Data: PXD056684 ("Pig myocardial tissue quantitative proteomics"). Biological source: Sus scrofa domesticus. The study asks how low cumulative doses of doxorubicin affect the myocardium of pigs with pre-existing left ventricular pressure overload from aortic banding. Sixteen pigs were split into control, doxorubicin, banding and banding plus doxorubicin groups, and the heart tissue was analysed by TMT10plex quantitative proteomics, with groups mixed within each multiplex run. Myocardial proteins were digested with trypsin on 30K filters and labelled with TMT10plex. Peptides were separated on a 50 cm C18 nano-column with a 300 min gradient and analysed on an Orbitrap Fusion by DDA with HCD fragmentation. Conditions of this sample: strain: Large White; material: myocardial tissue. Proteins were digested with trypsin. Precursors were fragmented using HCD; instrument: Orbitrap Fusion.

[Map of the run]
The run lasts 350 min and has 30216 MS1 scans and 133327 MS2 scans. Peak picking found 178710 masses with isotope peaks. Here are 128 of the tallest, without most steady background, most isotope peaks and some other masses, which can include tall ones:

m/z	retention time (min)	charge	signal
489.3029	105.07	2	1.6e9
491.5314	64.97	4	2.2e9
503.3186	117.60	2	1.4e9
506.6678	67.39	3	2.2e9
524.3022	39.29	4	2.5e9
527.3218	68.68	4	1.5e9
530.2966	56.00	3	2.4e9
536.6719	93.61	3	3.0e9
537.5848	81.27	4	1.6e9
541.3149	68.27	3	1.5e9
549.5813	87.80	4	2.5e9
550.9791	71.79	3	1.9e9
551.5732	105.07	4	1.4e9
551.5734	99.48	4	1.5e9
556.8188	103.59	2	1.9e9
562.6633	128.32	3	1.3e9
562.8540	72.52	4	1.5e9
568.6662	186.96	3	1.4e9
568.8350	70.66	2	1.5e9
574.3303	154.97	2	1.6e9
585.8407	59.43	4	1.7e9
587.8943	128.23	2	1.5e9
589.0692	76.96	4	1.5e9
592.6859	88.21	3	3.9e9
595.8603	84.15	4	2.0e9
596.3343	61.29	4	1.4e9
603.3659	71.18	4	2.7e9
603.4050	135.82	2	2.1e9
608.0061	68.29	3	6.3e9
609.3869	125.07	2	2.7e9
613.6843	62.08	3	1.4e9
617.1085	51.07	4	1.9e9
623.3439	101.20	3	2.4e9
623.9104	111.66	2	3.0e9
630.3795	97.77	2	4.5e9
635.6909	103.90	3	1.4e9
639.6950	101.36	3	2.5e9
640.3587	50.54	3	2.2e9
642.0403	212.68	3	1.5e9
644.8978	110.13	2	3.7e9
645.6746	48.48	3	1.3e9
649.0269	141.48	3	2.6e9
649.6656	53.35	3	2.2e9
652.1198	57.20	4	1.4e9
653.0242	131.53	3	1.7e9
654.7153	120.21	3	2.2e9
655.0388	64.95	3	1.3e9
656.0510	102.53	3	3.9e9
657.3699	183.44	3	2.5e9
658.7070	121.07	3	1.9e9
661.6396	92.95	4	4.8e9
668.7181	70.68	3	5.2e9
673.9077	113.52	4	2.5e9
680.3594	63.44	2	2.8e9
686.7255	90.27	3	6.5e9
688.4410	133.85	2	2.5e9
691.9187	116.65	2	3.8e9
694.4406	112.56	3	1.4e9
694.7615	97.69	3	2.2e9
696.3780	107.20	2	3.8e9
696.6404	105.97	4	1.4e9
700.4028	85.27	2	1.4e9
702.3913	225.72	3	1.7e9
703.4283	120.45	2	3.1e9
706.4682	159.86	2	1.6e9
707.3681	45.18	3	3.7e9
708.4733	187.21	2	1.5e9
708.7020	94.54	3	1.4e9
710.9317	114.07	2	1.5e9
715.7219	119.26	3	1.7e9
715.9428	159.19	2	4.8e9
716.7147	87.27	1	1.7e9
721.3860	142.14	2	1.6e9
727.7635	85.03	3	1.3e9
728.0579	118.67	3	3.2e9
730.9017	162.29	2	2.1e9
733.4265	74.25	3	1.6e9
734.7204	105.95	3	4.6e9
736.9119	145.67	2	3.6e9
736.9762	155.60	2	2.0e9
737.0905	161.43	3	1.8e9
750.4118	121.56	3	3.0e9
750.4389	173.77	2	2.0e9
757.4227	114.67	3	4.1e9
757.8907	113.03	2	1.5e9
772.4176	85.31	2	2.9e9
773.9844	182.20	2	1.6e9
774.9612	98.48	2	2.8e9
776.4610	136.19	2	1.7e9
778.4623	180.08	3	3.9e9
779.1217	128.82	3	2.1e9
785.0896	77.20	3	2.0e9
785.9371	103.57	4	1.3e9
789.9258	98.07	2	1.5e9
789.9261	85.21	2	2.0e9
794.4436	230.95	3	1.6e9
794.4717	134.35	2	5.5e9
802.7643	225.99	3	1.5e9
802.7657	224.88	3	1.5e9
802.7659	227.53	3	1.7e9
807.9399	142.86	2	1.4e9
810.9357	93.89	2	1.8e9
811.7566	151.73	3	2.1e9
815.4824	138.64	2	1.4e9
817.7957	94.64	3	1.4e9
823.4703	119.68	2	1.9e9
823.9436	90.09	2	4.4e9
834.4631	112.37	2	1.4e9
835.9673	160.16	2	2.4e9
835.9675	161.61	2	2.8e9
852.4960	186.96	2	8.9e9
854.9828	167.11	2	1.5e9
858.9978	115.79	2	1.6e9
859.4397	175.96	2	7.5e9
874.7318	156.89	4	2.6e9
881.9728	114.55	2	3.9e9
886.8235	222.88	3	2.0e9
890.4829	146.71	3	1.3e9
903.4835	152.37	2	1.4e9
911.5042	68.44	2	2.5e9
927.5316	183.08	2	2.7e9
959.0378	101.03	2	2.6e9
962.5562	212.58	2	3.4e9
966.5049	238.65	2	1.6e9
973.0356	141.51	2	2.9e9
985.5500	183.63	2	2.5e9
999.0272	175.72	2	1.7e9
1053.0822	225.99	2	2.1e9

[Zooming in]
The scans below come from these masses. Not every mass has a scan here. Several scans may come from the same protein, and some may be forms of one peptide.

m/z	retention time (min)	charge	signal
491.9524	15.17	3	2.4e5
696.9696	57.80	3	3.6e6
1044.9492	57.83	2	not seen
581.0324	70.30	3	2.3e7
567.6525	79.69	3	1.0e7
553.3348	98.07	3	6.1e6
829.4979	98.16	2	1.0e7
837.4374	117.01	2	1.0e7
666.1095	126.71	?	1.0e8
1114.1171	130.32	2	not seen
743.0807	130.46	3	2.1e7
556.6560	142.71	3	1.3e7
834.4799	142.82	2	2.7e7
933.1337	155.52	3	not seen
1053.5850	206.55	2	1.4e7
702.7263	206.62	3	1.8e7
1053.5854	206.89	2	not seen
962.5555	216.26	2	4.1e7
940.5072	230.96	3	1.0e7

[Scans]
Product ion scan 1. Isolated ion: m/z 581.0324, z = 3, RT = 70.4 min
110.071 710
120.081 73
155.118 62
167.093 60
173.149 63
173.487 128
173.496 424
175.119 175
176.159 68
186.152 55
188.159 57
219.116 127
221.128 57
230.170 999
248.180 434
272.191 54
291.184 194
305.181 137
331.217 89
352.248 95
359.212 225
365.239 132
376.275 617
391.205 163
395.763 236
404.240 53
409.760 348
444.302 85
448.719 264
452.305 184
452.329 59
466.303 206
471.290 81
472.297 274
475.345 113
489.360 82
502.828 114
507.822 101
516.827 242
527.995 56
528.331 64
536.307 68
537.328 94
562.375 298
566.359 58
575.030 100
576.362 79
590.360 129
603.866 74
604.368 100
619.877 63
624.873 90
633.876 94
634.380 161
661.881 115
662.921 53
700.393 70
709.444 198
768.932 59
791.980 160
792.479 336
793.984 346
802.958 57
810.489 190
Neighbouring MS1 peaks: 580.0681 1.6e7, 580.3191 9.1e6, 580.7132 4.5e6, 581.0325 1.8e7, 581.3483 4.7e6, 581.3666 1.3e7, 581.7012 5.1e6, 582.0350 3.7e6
Likeliest peptide: [TMT6plex]-K[TMT6plex]GSSITFSVK[TMT6plex] (near certain, 99%)
Source protein: non-specific serine/threonine protein kinase (A0A8D1NFF7)
Identified fragments: 230.17 [whole tag], 376.28 [y1], 409.76 [b4^2], 792.48 [y5-H2O], 562.38 [y3], 516.83 [b6^2], 466.30 [b5^2], 709.44 [y4], 810.49 [y5], 590.36 [b7^2], 475.35 [y2], 507.82 [b6-H2O^2], 575.03 [prec-H2O^3], 633.88 [b8^2], 624.87 [b8-H2O^2], 120.08 [immonium F]

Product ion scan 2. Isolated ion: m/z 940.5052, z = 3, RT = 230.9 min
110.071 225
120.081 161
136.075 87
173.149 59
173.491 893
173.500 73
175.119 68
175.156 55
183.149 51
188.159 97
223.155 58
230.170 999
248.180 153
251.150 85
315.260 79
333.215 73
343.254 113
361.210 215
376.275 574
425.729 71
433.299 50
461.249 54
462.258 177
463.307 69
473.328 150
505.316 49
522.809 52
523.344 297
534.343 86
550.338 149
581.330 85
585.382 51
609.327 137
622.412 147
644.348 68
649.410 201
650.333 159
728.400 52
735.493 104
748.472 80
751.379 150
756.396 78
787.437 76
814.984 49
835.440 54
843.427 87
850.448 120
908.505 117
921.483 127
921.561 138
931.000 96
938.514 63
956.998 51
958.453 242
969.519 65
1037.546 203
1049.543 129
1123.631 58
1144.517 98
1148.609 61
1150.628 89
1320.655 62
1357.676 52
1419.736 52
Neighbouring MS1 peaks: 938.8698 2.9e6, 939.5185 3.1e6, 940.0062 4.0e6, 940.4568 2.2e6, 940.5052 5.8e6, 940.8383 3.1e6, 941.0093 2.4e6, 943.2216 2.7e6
Likeliest peptide: [TMT6plex]-TFGDTVAQVGDVLHLEC[Carbamidomethyl]VVSSK[TMT6plex] (near certain, 99%)
Source protein: non-specific serine/threonine protein kinase (A0A8D1NFF7)
Identified fragments: 230.17 [whole tag], 376.28 [y1], 110.07 [immonium H], 1037.55 [y7], 649.41 [y4], 120.08 [immonium F], 650.33 [b4], 751.38 [b5], 550.34 [y3], 1049.54 [b8], 921.48 [b7], 850.45 [b6], 908.51 [y6], 1150.63 [y8], 748.47 [y5], 463.31 [y2], 644.35 [y9^2], 1320.66 [b11], 1148.61 [b9], 835.44 [b14^2], 1419.74 [b12]
Likely co-fragmented peptide: [TMT6plex]-MTFFSDGELVFK[TMT6plex], 2+, precursor 940.01. Ions: 462.26 [b2], 523.34 [y2], 609.33 [b3], 622.41 [y3], 735.49 [y4], 756.40 [b4], 843.43 [b5], 921.56 [y6], 958.45 [b6], 1144.52 [b8]

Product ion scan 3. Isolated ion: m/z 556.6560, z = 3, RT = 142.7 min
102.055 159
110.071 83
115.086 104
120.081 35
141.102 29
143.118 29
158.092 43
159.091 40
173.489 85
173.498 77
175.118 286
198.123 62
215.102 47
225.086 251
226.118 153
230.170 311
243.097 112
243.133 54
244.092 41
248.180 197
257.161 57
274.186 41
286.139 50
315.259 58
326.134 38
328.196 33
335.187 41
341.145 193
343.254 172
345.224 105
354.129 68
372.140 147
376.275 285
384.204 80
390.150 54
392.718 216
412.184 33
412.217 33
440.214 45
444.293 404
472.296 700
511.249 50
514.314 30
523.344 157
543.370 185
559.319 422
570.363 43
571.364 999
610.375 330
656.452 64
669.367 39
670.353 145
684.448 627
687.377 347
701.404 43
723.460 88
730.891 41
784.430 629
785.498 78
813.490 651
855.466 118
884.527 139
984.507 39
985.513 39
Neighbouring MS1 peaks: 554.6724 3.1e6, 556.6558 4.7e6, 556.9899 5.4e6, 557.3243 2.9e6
Likeliest peptide: [TMT6plex]-LEVLEAPQDVAVR (near certain, 99%)
Source protein: non-specific serine/threonine protein kinase (A0A8D1NFF7)
Identified fragments: 571.36 [b3], 472.30 [b2], 813.49 [b5], 784.43 [y7], 684.45 [b4], 559.32 [y5], 444.29 [y4], 687.38 [y6], 230.17 [whole tag], 175.12 [y1], 392.72 [y7^2], 341.15 [internal PQD], 543.37 [a3], 343.25 [b1], 102.06 [immonium E], 226.12 [internal PQ], 670.35 [y6-NH3], 884.53 [b6], 855.47 [y8], 345.22 [y3], 384.20 [y7-NH3^2], 785.50 [a5], 656.45 [a4], 198.12 [internal PQ-CO], 315.26 [a1], 257.16 [y2-NH3], 243.13 [internal LE], 511.25 [internal PQDVA], 286.14 [internal DVA], 215.10 [internal DV], 440.21 [internal PQDV], 158.09 [y1-NH3], 335.19 [y6-H2O^2], 244.09 [internal QD], 274.19 [y2], 669.37 [y6-H2O], 985.51 [y9 13C], 984.51 [y9], 328.20 [y3-NH3], 412.18 [internal APQD]

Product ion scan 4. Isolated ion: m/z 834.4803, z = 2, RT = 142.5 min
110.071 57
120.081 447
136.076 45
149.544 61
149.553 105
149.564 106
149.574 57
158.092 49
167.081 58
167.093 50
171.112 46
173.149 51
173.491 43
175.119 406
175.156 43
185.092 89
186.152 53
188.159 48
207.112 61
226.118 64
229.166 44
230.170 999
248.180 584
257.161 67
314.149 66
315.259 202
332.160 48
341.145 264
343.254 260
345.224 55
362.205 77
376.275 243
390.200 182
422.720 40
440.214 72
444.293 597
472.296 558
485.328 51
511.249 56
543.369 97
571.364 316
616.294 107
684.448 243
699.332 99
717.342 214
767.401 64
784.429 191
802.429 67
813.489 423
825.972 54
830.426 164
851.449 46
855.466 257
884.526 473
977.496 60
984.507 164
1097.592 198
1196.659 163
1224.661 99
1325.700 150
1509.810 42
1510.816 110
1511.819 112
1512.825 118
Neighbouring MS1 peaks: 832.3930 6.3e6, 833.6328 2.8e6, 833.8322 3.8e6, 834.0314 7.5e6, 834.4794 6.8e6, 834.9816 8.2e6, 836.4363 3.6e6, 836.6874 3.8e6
The same neutral mass as scan 3, at another charge and at about the same time. The peaks in common include scan 3's b5, b6, y1, y3, y4, y7, y8 and y9.
Likeliest peptide: [TMT6plex]-LEVLEAPQDVAVR (near certain, 99%)
Source protein: non-specific serine/threonine protein kinase (A0A8D1NFF7)
Identified fragments: 230.17 [whole tag], 444.29 [y4], 472.30 [b2], 884.53 [b6], 813.49 [b5], 175.12 [y1], 571.36 [b3], 341.15 [internal PQD], 343.25 [b1], 855.47 [y8], 684.45 [b4], 315.26 [a1], 1097.59 [y10], 784.43 [y7], 984.51 [y9], 1196.66 [y11], 1325.70 [y12], 1224.66 [b9], 543.37 [a3], 440.21 [internal PQDV], 257.16 [y2-NH3], 226.12 [internal PQ], 767.40 [y7-NH3], 511.25 [internal PQDVA], 345.22 [y3], 825.97 [prec-NH3^2], 158.09 [y1-NH3], 171.11 [internal VA]

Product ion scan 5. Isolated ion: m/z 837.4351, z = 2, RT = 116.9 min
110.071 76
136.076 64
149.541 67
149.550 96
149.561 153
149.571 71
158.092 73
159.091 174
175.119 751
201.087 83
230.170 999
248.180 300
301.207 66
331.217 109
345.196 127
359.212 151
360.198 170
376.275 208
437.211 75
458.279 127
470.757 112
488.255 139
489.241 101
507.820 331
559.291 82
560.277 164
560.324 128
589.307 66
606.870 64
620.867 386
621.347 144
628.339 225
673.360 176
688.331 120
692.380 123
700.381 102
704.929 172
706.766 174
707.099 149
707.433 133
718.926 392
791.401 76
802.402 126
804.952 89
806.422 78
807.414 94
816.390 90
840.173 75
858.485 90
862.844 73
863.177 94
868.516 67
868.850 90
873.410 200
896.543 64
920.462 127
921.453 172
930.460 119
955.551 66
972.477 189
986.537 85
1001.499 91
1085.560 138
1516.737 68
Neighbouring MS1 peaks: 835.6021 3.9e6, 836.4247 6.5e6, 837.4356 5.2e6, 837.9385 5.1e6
Likeliest peptide: [TMT6plex]-EEAEQGVLWIDR (near certain, 99%)
Source protein: non-specific serine/threonine protein kinase (A0A8D1NFF7)
Identified fragments: 230.17 [whole tag], 175.12 [y1], 873.41 [b6], 972.48 [b7], 159.09 [immonium W], 359.21 [b1], 488.26 [b2], 1085.56 [b8], 688.33 [b4], 331.22 [a1], 858.49 [y7], 816.39 [b5], 986.54 [y8], 559.29 [b3], 158.09 [y1-NH3], 589.31 [y4]

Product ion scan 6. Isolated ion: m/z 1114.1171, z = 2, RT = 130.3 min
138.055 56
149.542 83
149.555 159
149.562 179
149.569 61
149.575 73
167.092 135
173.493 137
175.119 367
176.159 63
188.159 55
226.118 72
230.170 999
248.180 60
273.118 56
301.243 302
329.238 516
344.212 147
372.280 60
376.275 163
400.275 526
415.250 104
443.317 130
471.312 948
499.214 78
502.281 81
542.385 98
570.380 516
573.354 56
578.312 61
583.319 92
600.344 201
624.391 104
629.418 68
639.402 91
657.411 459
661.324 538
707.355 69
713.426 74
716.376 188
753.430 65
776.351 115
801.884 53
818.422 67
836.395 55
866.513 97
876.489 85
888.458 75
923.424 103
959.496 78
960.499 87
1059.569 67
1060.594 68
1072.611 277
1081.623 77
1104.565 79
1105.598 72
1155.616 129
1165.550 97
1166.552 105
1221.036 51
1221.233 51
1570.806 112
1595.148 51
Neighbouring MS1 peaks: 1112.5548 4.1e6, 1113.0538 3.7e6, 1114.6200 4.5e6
Likeliest peptide: [TMT6plex]-VAAVSPAGSGEPVYLPQTVR (near certain, 99%)
Source protein: non-specific serine/threonine protein kinase (A0A8D1NFF7)
Identified fragments: 230.17 [whole tag], 471.31 [b3], 400.28 [b2], 570.38 [b4], 329.24 [b1], 657.41 [b5], 175.12 [y1], 301.24 [a1], 1072.61 [y9], 600.34 [y5], 443.32 [a3], 1155.62 [b11], 1570.81 [y15], 542.39 [a4], 583.32 [y5-NH3], 639.40 [b5-H2O], 876.49 [y7], 499.21 [internal PAGSGE], 713.43 [y6], 1105.60 [prec-NH3^2], 226.12 [internal PQ], 629.42 [a5], 372.28 [a2], 273.12 [internal AGSG]
Likely co-fragmented peptide: [TMT6plex]-GTGGVDTAAVGSVFDVSNADR, 2+, precursor 1112.55. Ions: 502.28 [b4], 661.32 [y6], 716.38 [b6], 776.35 [y7], 888.46 [b8], 923.42 [y8], 959.50 [b9]

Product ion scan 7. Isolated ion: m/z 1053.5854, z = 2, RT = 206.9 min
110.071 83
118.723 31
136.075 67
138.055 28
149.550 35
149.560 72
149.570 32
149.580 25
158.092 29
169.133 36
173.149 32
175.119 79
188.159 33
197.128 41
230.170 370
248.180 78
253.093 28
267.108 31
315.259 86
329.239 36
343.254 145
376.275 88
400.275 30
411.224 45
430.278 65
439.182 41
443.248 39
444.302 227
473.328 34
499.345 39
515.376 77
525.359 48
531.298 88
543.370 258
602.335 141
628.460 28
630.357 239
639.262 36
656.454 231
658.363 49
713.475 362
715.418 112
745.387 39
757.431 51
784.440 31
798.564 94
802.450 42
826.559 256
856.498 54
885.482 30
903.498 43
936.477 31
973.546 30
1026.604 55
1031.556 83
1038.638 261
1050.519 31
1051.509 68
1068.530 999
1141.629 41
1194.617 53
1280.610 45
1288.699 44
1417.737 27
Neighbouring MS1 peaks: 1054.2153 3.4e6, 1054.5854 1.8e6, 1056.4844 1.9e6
Likeliest peptide: [TMT6plex]-LTVLGLPDPPEDAEVVGR (near certain, 99%)
Source protein: non-specific serine/threonine protein kinase (A0A8D1NFF7)
Identified fragments: 1068.53 [y10], 230.17 [whole tag], 713.48 [b5], 1038.64 [b8], 543.37 [b3], 826.56 [b6], 630.36 [y6], 656.45 [b4], 444.30 [b2], 343.25 [b1], 798.56 [a6], 315.26 [a1], 175.12 [y1], 515.38 [a3], 1051.51 [y10-NH3], 430.28 [y4], 525.36 [b3-H2O], 1280.61 [y12], 439.18 [internal DPPE], 745.39 [y7], 639.26 [internal PPEDAE], 1050.52 [y10-H2O], 158.09 [y1-NH3], 628.46 [a4]
Likely co-fragmented peptide: [TMT6plex]-VSDAISTQYPVVDHEFDAVVVGAGGAGLR, 3+, precursor 1053.54. Ions: 531.30 [b3], 602.34 [b4], 658.36 [y8], 715.42 [b5], 757.43 [y9], 802.45 [b6], 856.50 [y10], 903.50 [b7], 1026.60 [y12], 1031.56 [b8], 1141.63 [y13], 1194.62 [b9], 1288.70 [y14], 1417.74 [y15]

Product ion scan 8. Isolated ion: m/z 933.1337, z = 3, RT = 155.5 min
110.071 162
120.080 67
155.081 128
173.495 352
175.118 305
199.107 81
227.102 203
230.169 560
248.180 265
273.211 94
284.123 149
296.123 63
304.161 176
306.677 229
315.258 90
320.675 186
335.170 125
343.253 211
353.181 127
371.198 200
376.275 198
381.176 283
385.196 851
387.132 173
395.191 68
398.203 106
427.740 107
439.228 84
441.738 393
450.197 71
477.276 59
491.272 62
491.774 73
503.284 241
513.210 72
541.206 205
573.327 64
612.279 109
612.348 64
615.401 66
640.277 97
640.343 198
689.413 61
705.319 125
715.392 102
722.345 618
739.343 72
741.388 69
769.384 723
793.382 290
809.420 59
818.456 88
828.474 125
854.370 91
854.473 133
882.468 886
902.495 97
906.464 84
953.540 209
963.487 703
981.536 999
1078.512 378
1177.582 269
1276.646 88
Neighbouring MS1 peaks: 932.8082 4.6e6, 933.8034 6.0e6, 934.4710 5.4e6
Likeliest peptide: [TMT6plex]-LC[Carbamidomethyl]HELVPGPEC[Carbamidomethyl]VVDGLAPGETYR (near certain, 99%)
Source protein: non-specific serine/threonine protein kinase (A0A8D1NFF7)
Identified fragments: 981.54 [b6], 882.47 [b5], 385.20 [b4^2], 769.38 [b4], 963.49 [y9], 722.35 [y6], 230.17 [whole tag], 441.74 [b5^2], 1078.51 [y10], 175.12 [y1], 793.38 [y7], 381.18 [internal PGPE], 1177.58 [y11], 503.28 [b2], 343.25 [b1], 953.54 [a6], 541.21 [internal PGPEC[Carbamidomethyl]], 227.10 [internal PE], 640.34 [b3], 320.68 [b3^2], 387.13 [internal PEC[Carbamidomethyl]], 110.07 [immonium H], 284.12 [internal GPE], 854.47 [a5], 155.08 [internal PG], 705.32 [y6-NH3], 640.28 [internal PGPEC[Carbamidomethyl]V], 315.26 [a1], 1276.65 [y12], 439.23 [y3], 906.46 [y8], 199.11 [internal PE-CO], 491.77 [b6^2 13C], 741.39 [a4], 612.35 [a3], 491.27 [b6^2]

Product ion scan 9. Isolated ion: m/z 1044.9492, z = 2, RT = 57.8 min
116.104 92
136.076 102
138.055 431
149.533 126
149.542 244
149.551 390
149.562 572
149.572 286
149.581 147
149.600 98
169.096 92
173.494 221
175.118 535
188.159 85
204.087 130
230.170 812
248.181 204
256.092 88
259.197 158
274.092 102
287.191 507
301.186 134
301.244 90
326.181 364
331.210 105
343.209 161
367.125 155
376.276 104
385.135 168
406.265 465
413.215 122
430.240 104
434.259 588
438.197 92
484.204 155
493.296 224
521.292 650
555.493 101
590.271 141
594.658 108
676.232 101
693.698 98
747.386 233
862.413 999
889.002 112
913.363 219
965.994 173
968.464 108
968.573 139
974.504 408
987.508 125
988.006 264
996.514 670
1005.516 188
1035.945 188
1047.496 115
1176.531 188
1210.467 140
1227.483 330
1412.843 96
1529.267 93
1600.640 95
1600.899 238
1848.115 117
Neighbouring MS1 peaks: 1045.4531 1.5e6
Likeliest peptide: [TMT6plex]-GFSPEDQGEYC[Carbamidomethyl]C[Carbamidomethyl]SPAR (near certain, 99%)
Source protein: non-specific serine/threonine protein kinase (A0A8D1NFF7)
Identified fragments: 862.41 [b6], 230.17 [whole tag], 521.29 [b3], 434.26 [b2], 175.12 [y1], 287.19 [b1], 406.27 [a2], 326.18 [y3-NH3], 1227.48 [y10], 747.39 [b5], 493.30 [a3], 913.36 [y7], 1035.95 [prec-H2O^2], 1176.53 [b9], 343.21 [y3], 259.20 [a1], 590.27 [y5], 1210.47 [y10-NH3], 413.22 [y4-NH3], 1047.50 [b8], 430.24 [y4], 136.08 [immonium Y], 169.10 [internal PA]

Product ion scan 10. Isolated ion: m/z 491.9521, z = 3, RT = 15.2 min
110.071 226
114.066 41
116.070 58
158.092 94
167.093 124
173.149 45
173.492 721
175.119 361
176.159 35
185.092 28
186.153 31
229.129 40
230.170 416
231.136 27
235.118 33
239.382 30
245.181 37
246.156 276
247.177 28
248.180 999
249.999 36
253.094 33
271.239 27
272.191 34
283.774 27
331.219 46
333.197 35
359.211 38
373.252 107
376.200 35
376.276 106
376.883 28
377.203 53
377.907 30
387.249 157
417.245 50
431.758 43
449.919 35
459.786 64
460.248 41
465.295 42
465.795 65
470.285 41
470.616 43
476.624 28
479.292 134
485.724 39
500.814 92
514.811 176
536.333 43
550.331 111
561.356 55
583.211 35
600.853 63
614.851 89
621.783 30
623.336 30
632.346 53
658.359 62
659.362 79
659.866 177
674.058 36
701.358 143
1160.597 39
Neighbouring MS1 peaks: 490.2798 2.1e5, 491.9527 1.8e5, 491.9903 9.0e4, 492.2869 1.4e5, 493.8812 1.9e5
Likeliest peptide: [TMT6plex]-K[TMT6plex]GEPSAAEAR (near certain, 99%)
Source protein: non-specific serine/threonine protein kinase (A0A8D1NFF7)
Identified fragments: 230.17 [whole tag], 175.12 [y1], 246.16 [y2], 514.81 [b6^2], 387.25 [b3^2], 701.36 [y7], 479.29 [b5^2], 550.33 [b7^2], 158.09 [y1-NH3], 614.85 [b8^2], 470.29 [b5-H2O^2], 229.13 [y2-NH3]

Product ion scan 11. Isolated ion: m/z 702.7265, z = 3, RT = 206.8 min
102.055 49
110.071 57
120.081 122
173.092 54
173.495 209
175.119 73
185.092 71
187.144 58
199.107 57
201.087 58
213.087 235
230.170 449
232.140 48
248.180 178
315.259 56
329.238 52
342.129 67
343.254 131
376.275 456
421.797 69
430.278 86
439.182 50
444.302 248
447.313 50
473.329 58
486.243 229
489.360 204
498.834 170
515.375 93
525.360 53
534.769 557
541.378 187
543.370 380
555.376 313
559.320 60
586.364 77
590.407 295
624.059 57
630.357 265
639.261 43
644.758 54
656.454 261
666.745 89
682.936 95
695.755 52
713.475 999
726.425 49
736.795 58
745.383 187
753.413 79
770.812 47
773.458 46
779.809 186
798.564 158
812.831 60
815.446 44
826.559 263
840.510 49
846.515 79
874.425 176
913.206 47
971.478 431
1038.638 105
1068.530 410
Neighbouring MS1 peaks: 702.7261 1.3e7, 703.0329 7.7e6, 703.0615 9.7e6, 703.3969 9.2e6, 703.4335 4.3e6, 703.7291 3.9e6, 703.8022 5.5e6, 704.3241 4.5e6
Same neutral mass as scan 7, at another charge and at about the same time. Recurring here: scan 7's b5, b6, b8, y1, y4, y6, y7 and y10.
Likeliest peptide: [TMT6plex]-LTVLGLPDPPEDAEVVGR (near certain, 99%)
Source protein: non-specific serine/threonine protein kinase (A0A8D1NFF7)
Identified fragments: 713.48 [b5], 534.77 [y10^2], 230.17 [whole tag], 971.48 [y9], 1068.53 [y10], 543.37 [b3], 630.36 [y6], 826.56 [b6], 656.45 [b4], 444.30 [b2], 213.09 [internal PD], 486.24 [y9^2], 745.38 [y7], 874.43 [y8], 798.56 [a6], 343.25 [b1], 1038.64 [b8], 515.38 [a3], 430.28 [y4], 175.12 [y1], 185.09 [internal PD-CO], 342.13 [internal PED], 559.32 [y5], 201.09 [internal AE], 315.26 [a1], 173.09 [internal AE-CO], 525.36 [b3-H2O], 439.18 [internal DPPE], 102.06 [immonium E], 232.14 [y2], 639.26 [internal PPEDAE]

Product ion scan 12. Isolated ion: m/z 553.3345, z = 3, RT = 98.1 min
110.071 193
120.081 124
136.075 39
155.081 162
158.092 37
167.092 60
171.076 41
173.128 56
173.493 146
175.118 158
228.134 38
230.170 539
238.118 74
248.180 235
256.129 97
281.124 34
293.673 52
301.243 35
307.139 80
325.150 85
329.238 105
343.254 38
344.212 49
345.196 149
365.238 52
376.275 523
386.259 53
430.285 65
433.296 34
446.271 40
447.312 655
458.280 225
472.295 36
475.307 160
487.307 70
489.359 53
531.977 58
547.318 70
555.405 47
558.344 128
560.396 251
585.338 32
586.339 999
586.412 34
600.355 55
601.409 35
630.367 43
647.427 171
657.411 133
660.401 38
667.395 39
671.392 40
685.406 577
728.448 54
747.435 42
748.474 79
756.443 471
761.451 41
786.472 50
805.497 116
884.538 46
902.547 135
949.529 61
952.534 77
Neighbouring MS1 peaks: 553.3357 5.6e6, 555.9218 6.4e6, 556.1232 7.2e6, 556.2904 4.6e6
Likeliest peptide: [TMT6plex]-DLQVAPGTSLAK[TMT6plex] (near certain, 99%)
Source protein: non-specific serine/threonine protein kinase (A0A8D1NFF7)
Identified fragments: 586.34 [b3], 447.31 [y2], 685.41 [b4], 230.17 [whole tag], 376.28 [y1], 756.44 [b5], 560.40 [y3], 458.28 [b2], 647.43 [y4], 155.08 [internal PG], 345.20 [b1], 902.55 [y7], 657.41 [a4], 558.34 [a3], 805.50 [y6], 256.13 [internal PGT], 748.47 [y5], 238.12 [internal PGT-H2O], 430.29 [a2], 728.45 [a5], 884.54 [y7-H2O], 667.40 [b4-H2O], 228.13 [internal QV]

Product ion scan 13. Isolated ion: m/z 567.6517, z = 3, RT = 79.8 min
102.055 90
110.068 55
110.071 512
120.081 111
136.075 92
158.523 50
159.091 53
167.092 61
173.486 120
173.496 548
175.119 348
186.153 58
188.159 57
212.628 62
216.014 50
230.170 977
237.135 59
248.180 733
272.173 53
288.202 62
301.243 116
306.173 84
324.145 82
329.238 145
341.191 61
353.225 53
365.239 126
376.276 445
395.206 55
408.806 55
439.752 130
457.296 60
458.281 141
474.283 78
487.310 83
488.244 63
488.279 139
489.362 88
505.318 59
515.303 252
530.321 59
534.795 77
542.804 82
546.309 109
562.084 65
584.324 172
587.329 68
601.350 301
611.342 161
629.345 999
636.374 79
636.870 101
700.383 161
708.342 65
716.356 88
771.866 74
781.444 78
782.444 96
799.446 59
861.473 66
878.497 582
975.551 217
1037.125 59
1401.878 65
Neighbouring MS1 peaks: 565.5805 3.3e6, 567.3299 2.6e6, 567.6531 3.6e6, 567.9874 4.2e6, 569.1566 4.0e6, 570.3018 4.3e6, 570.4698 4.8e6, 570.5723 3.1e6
Likeliest peptide: [TMT6plex]-VEGNPPPAVHWLR (near certain, 99%)
Source protein: non-specific serine/threonine protein kinase (A0A8D1NFF7)
Identified fragments: 629.35 [b4], 230.17 [whole tag], 878.50 [y7], 110.07 [immonium H], 175.12 [y1], 601.35 [a4], 515.30 [b3], 975.55 [y8], 611.34 [y4], 329.24 [b1], 458.28 [b2], 488.28 [y8^2], 439.75 [y7^2], 301.24 [a1], 102.06 [immonium E], 306.17 [y4^2], 487.31 [a3], 324.15 [internal HW], 781.44 [y6], 474.28 [y3], 861.47 [y7-NH3], 288.20 [y2], 237.14 [internal VH], 159.09 [immonium W]

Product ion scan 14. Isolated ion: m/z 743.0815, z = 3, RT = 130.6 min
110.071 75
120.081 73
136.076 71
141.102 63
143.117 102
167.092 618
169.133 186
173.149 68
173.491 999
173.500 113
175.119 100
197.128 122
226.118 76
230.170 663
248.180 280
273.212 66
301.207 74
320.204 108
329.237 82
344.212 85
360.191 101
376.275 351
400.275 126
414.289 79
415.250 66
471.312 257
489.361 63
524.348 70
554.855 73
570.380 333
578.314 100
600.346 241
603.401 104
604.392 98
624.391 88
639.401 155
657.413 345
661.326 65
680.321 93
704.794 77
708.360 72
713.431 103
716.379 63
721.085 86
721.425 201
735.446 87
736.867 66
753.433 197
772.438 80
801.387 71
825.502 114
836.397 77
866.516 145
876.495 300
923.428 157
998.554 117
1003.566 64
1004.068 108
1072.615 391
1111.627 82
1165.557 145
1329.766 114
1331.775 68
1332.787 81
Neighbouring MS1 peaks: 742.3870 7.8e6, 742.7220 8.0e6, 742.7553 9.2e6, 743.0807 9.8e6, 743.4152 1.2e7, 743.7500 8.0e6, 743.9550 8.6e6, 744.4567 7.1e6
Same neutral mass as scan 6, in a different charge state and at about the same time. Recurring here: that scan's b3, b4, b5, y1, y5, y6, y7 and y9.
Likeliest peptide: [TMT6plex]-VAAVSPAGSGEPVYLPQTVR (near certain, 99%)
Source protein: non-specific serine/threonine protein kinase (A0A8D1NFF7)
Identified fragments: 230.17 [whole tag], 1072.62 [y9], 657.41 [b5], 570.38 [b4], 876.50 [y7], 471.31 [b3], 600.35 [y5], 639.40 [b5-H2O], 400.28 [b2], 825.50 [b7], 713.43 [y6], 360.19 [internal PVY], 175.12 [y1], 329.24 [b1], 226.12 [internal PAG], 136.08 [immonium Y]

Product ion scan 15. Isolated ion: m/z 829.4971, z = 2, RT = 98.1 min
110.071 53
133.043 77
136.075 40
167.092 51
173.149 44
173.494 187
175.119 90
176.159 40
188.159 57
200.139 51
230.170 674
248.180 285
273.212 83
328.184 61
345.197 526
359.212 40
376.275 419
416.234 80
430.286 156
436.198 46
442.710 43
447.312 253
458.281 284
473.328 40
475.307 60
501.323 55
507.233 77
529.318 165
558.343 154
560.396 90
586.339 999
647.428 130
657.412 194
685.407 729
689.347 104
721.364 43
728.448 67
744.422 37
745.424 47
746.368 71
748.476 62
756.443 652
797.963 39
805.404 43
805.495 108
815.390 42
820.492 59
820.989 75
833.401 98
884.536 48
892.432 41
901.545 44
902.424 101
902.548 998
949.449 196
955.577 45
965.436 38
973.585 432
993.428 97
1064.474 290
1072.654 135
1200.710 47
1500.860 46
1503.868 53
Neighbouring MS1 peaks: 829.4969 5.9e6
Same neutral mass as scan 12, at another charge and at about the same time. Shared peaks include that scan's b5, y1, y2, y3, y4, y5, y6 and y7.
Likeliest peptide: [TMT6plex]-DLQVAPGTSLAK[TMT6plex] (near certain, 99%)
Source protein: non-specific serine/threonine protein kinase (A0A8D1NFF7)
Identified fragments: 586.34 [b3], 902.55 [y7], 685.41 [b4], 230.17 [whole tag], 756.44 [b5], 345.20 [b1], 973.59 [y8], 376.28 [y1], 458.28 [b2], 447.31 [y2], 657.41 [a4], 430.29 [a2], 558.34 [a3], 1072.65 [y9], 647.43 [y4], 805.50 [y6], 560.40 [y3], 820.99 [prec-NH3^2], 728.45 [a5], 748.48 [y5], 820.49 [prec-H2O^2], 884.54 [y7-H2O], 1200.71 [y10], 955.58 [y8-H2O]

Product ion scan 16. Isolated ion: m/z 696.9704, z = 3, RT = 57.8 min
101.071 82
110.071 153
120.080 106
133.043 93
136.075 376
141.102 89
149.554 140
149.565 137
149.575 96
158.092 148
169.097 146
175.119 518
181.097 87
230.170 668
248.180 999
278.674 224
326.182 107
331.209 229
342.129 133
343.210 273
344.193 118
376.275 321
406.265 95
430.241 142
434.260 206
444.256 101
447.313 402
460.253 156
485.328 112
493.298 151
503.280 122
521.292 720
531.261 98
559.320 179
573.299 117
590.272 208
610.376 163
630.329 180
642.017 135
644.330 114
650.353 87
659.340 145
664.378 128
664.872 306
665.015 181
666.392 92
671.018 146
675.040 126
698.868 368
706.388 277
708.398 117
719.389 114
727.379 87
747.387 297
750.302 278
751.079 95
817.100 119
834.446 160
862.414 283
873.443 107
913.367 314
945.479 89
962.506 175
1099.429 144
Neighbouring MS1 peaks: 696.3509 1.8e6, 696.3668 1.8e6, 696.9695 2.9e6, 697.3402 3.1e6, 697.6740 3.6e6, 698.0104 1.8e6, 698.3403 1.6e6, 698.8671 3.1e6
Same neutral mass as scan 9, at another charge and at about the same time. The peaks in common include that scan's b3, b5, b6, y1, y3, y4, y5 and y7.
Likeliest peptide: [TMT6plex]-GFSPEDQGEYC[Carbamidomethyl]C[Carbamidomethyl]SPAR (near certain, 99%)
Source protein: non-specific serine/threonine protein kinase (A0A8D1NFF7)
Identified fragments: 521.29 [b3], 230.17 [whole tag], 175.12 [y1], 136.08 [immonium Y], 913.37 [y7], 747.39 [b5], 862.41 [b6], 750.30 [y6], 343.21 [y3], 590.27 [y5], 434.26 [b2], 493.30 [a3], 158.09 [y1-NH3], 1099.43 [y9], 430.24 [y4], 342.13 [internal PED], 503.28 [b3-H2O], 719.39 [a5], 326.18 [y3-NH3], 120.08 [immonium F], 406.27 [a2], 133.04 [immonium C(cam)], 101.07 [immonium Q]

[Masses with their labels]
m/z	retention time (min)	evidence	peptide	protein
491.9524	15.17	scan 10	[TMT6plex]-K[TMT6plex]GEPSAAEAR	non-specific serine/threonine protein kinase (A0A8D1NFF7)
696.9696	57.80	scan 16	[TMT6plex]-GFSPEDQGEYC[Carbamidomethyl]C[Carbamidomethyl]SPAR	non-specific serine/threonine protein kinase (A0A8D1NFF7)
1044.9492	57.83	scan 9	[TMT6plex]-GFSPEDQGEYC[Carbamidomethyl]C[Carbamidomethyl]SPAR	non-specific serine/threonine protein kinase (A0A8D1NFF7)
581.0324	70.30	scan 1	[TMT6plex]-K[TMT6plex]GSSITFSVK[TMT6plex]	non-specific serine/threonine protein kinase (A0A8D1NFF7)
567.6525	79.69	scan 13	[TMT6plex]-VEGNPPPAVHWLR	non-specific serine/threonine protein kinase (A0A8D1NFF7)
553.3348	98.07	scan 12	[TMT6plex]-DLQVAPGTSLAK[TMT6plex]	non-specific serine/threonine protein kinase (A0A8D1NFF7)
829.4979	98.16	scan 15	[TMT6plex]-DLQVAPGTSLAK[TMT6plex]	non-specific serine/threonine protein kinase (A0A8D1NFF7)
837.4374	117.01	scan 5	[TMT6plex]-EEAEQGVLWIDR	non-specific serine/threonine protein kinase (A0A8D1NFF7)
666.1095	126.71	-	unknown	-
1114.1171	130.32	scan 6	[TMT6plex]-VAAVSPAGSGEPVYLPQTVR	non-specific serine/threonine protein kinase (A0A8D1NFF7)
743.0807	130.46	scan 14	[TMT6plex]-VAAVSPAGSGEPVYLPQTVR	non-specific serine/threonine protein kinase (A0A8D1NFF7)
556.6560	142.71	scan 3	[TMT6plex]-LEVLEAPQDVAVR	non-specific serine/threonine protein kinase (A0A8D1NFF7)
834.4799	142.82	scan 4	[TMT6plex]-LEVLEAPQDVAVR	non-specific serine/threonine protein kinase (A0A8D1NFF7)
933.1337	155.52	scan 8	[TMT6plex]-LC[Carbamidomethyl]HELVPGPEC[Carbamidomethyl]VVDGLAPGETYR	non-specific serine/threonine protein kinase (A0A8D1NFF7)
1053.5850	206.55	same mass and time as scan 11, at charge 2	[TMT6plex]-LTVLGLPDPPEDAEVVGR	non-specific serine/threonine protein kinase (A0A8D1NFF7)
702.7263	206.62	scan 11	[TMT6plex]-LTVLGLPDPPEDAEVVGR	non-specific serine/threonine protein kinase (A0A8D1NFF7)
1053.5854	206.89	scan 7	[TMT6plex]-LTVLGLPDPPEDAEVVGR	non-specific serine/threonine protein kinase (A0A8D1NFF7)
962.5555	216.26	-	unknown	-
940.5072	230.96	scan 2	[TMT6plex]-TFGDTVAQVGDVLHLEC[Carbamidomethyl]VVSSK[TMT6plex]	non-specific serine/threonine protein kinase (A0A8D1NFF7)

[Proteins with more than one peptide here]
- Scans 1, 2, 3, 4, 5, 6, 7, 8, 9, 10, 11, 12, 13, 14, 15 and 16: 11 peptides of non-specific serine/threonine protein kinase (A0A8D1NFF7). These scans cover residues 5008-5020, 5093-5110, 5147-5169, 5172-5191, 5258-5273, 5474-5495, 5840-5851, 5945-5979 and 6068-6077 of its 7155 residues.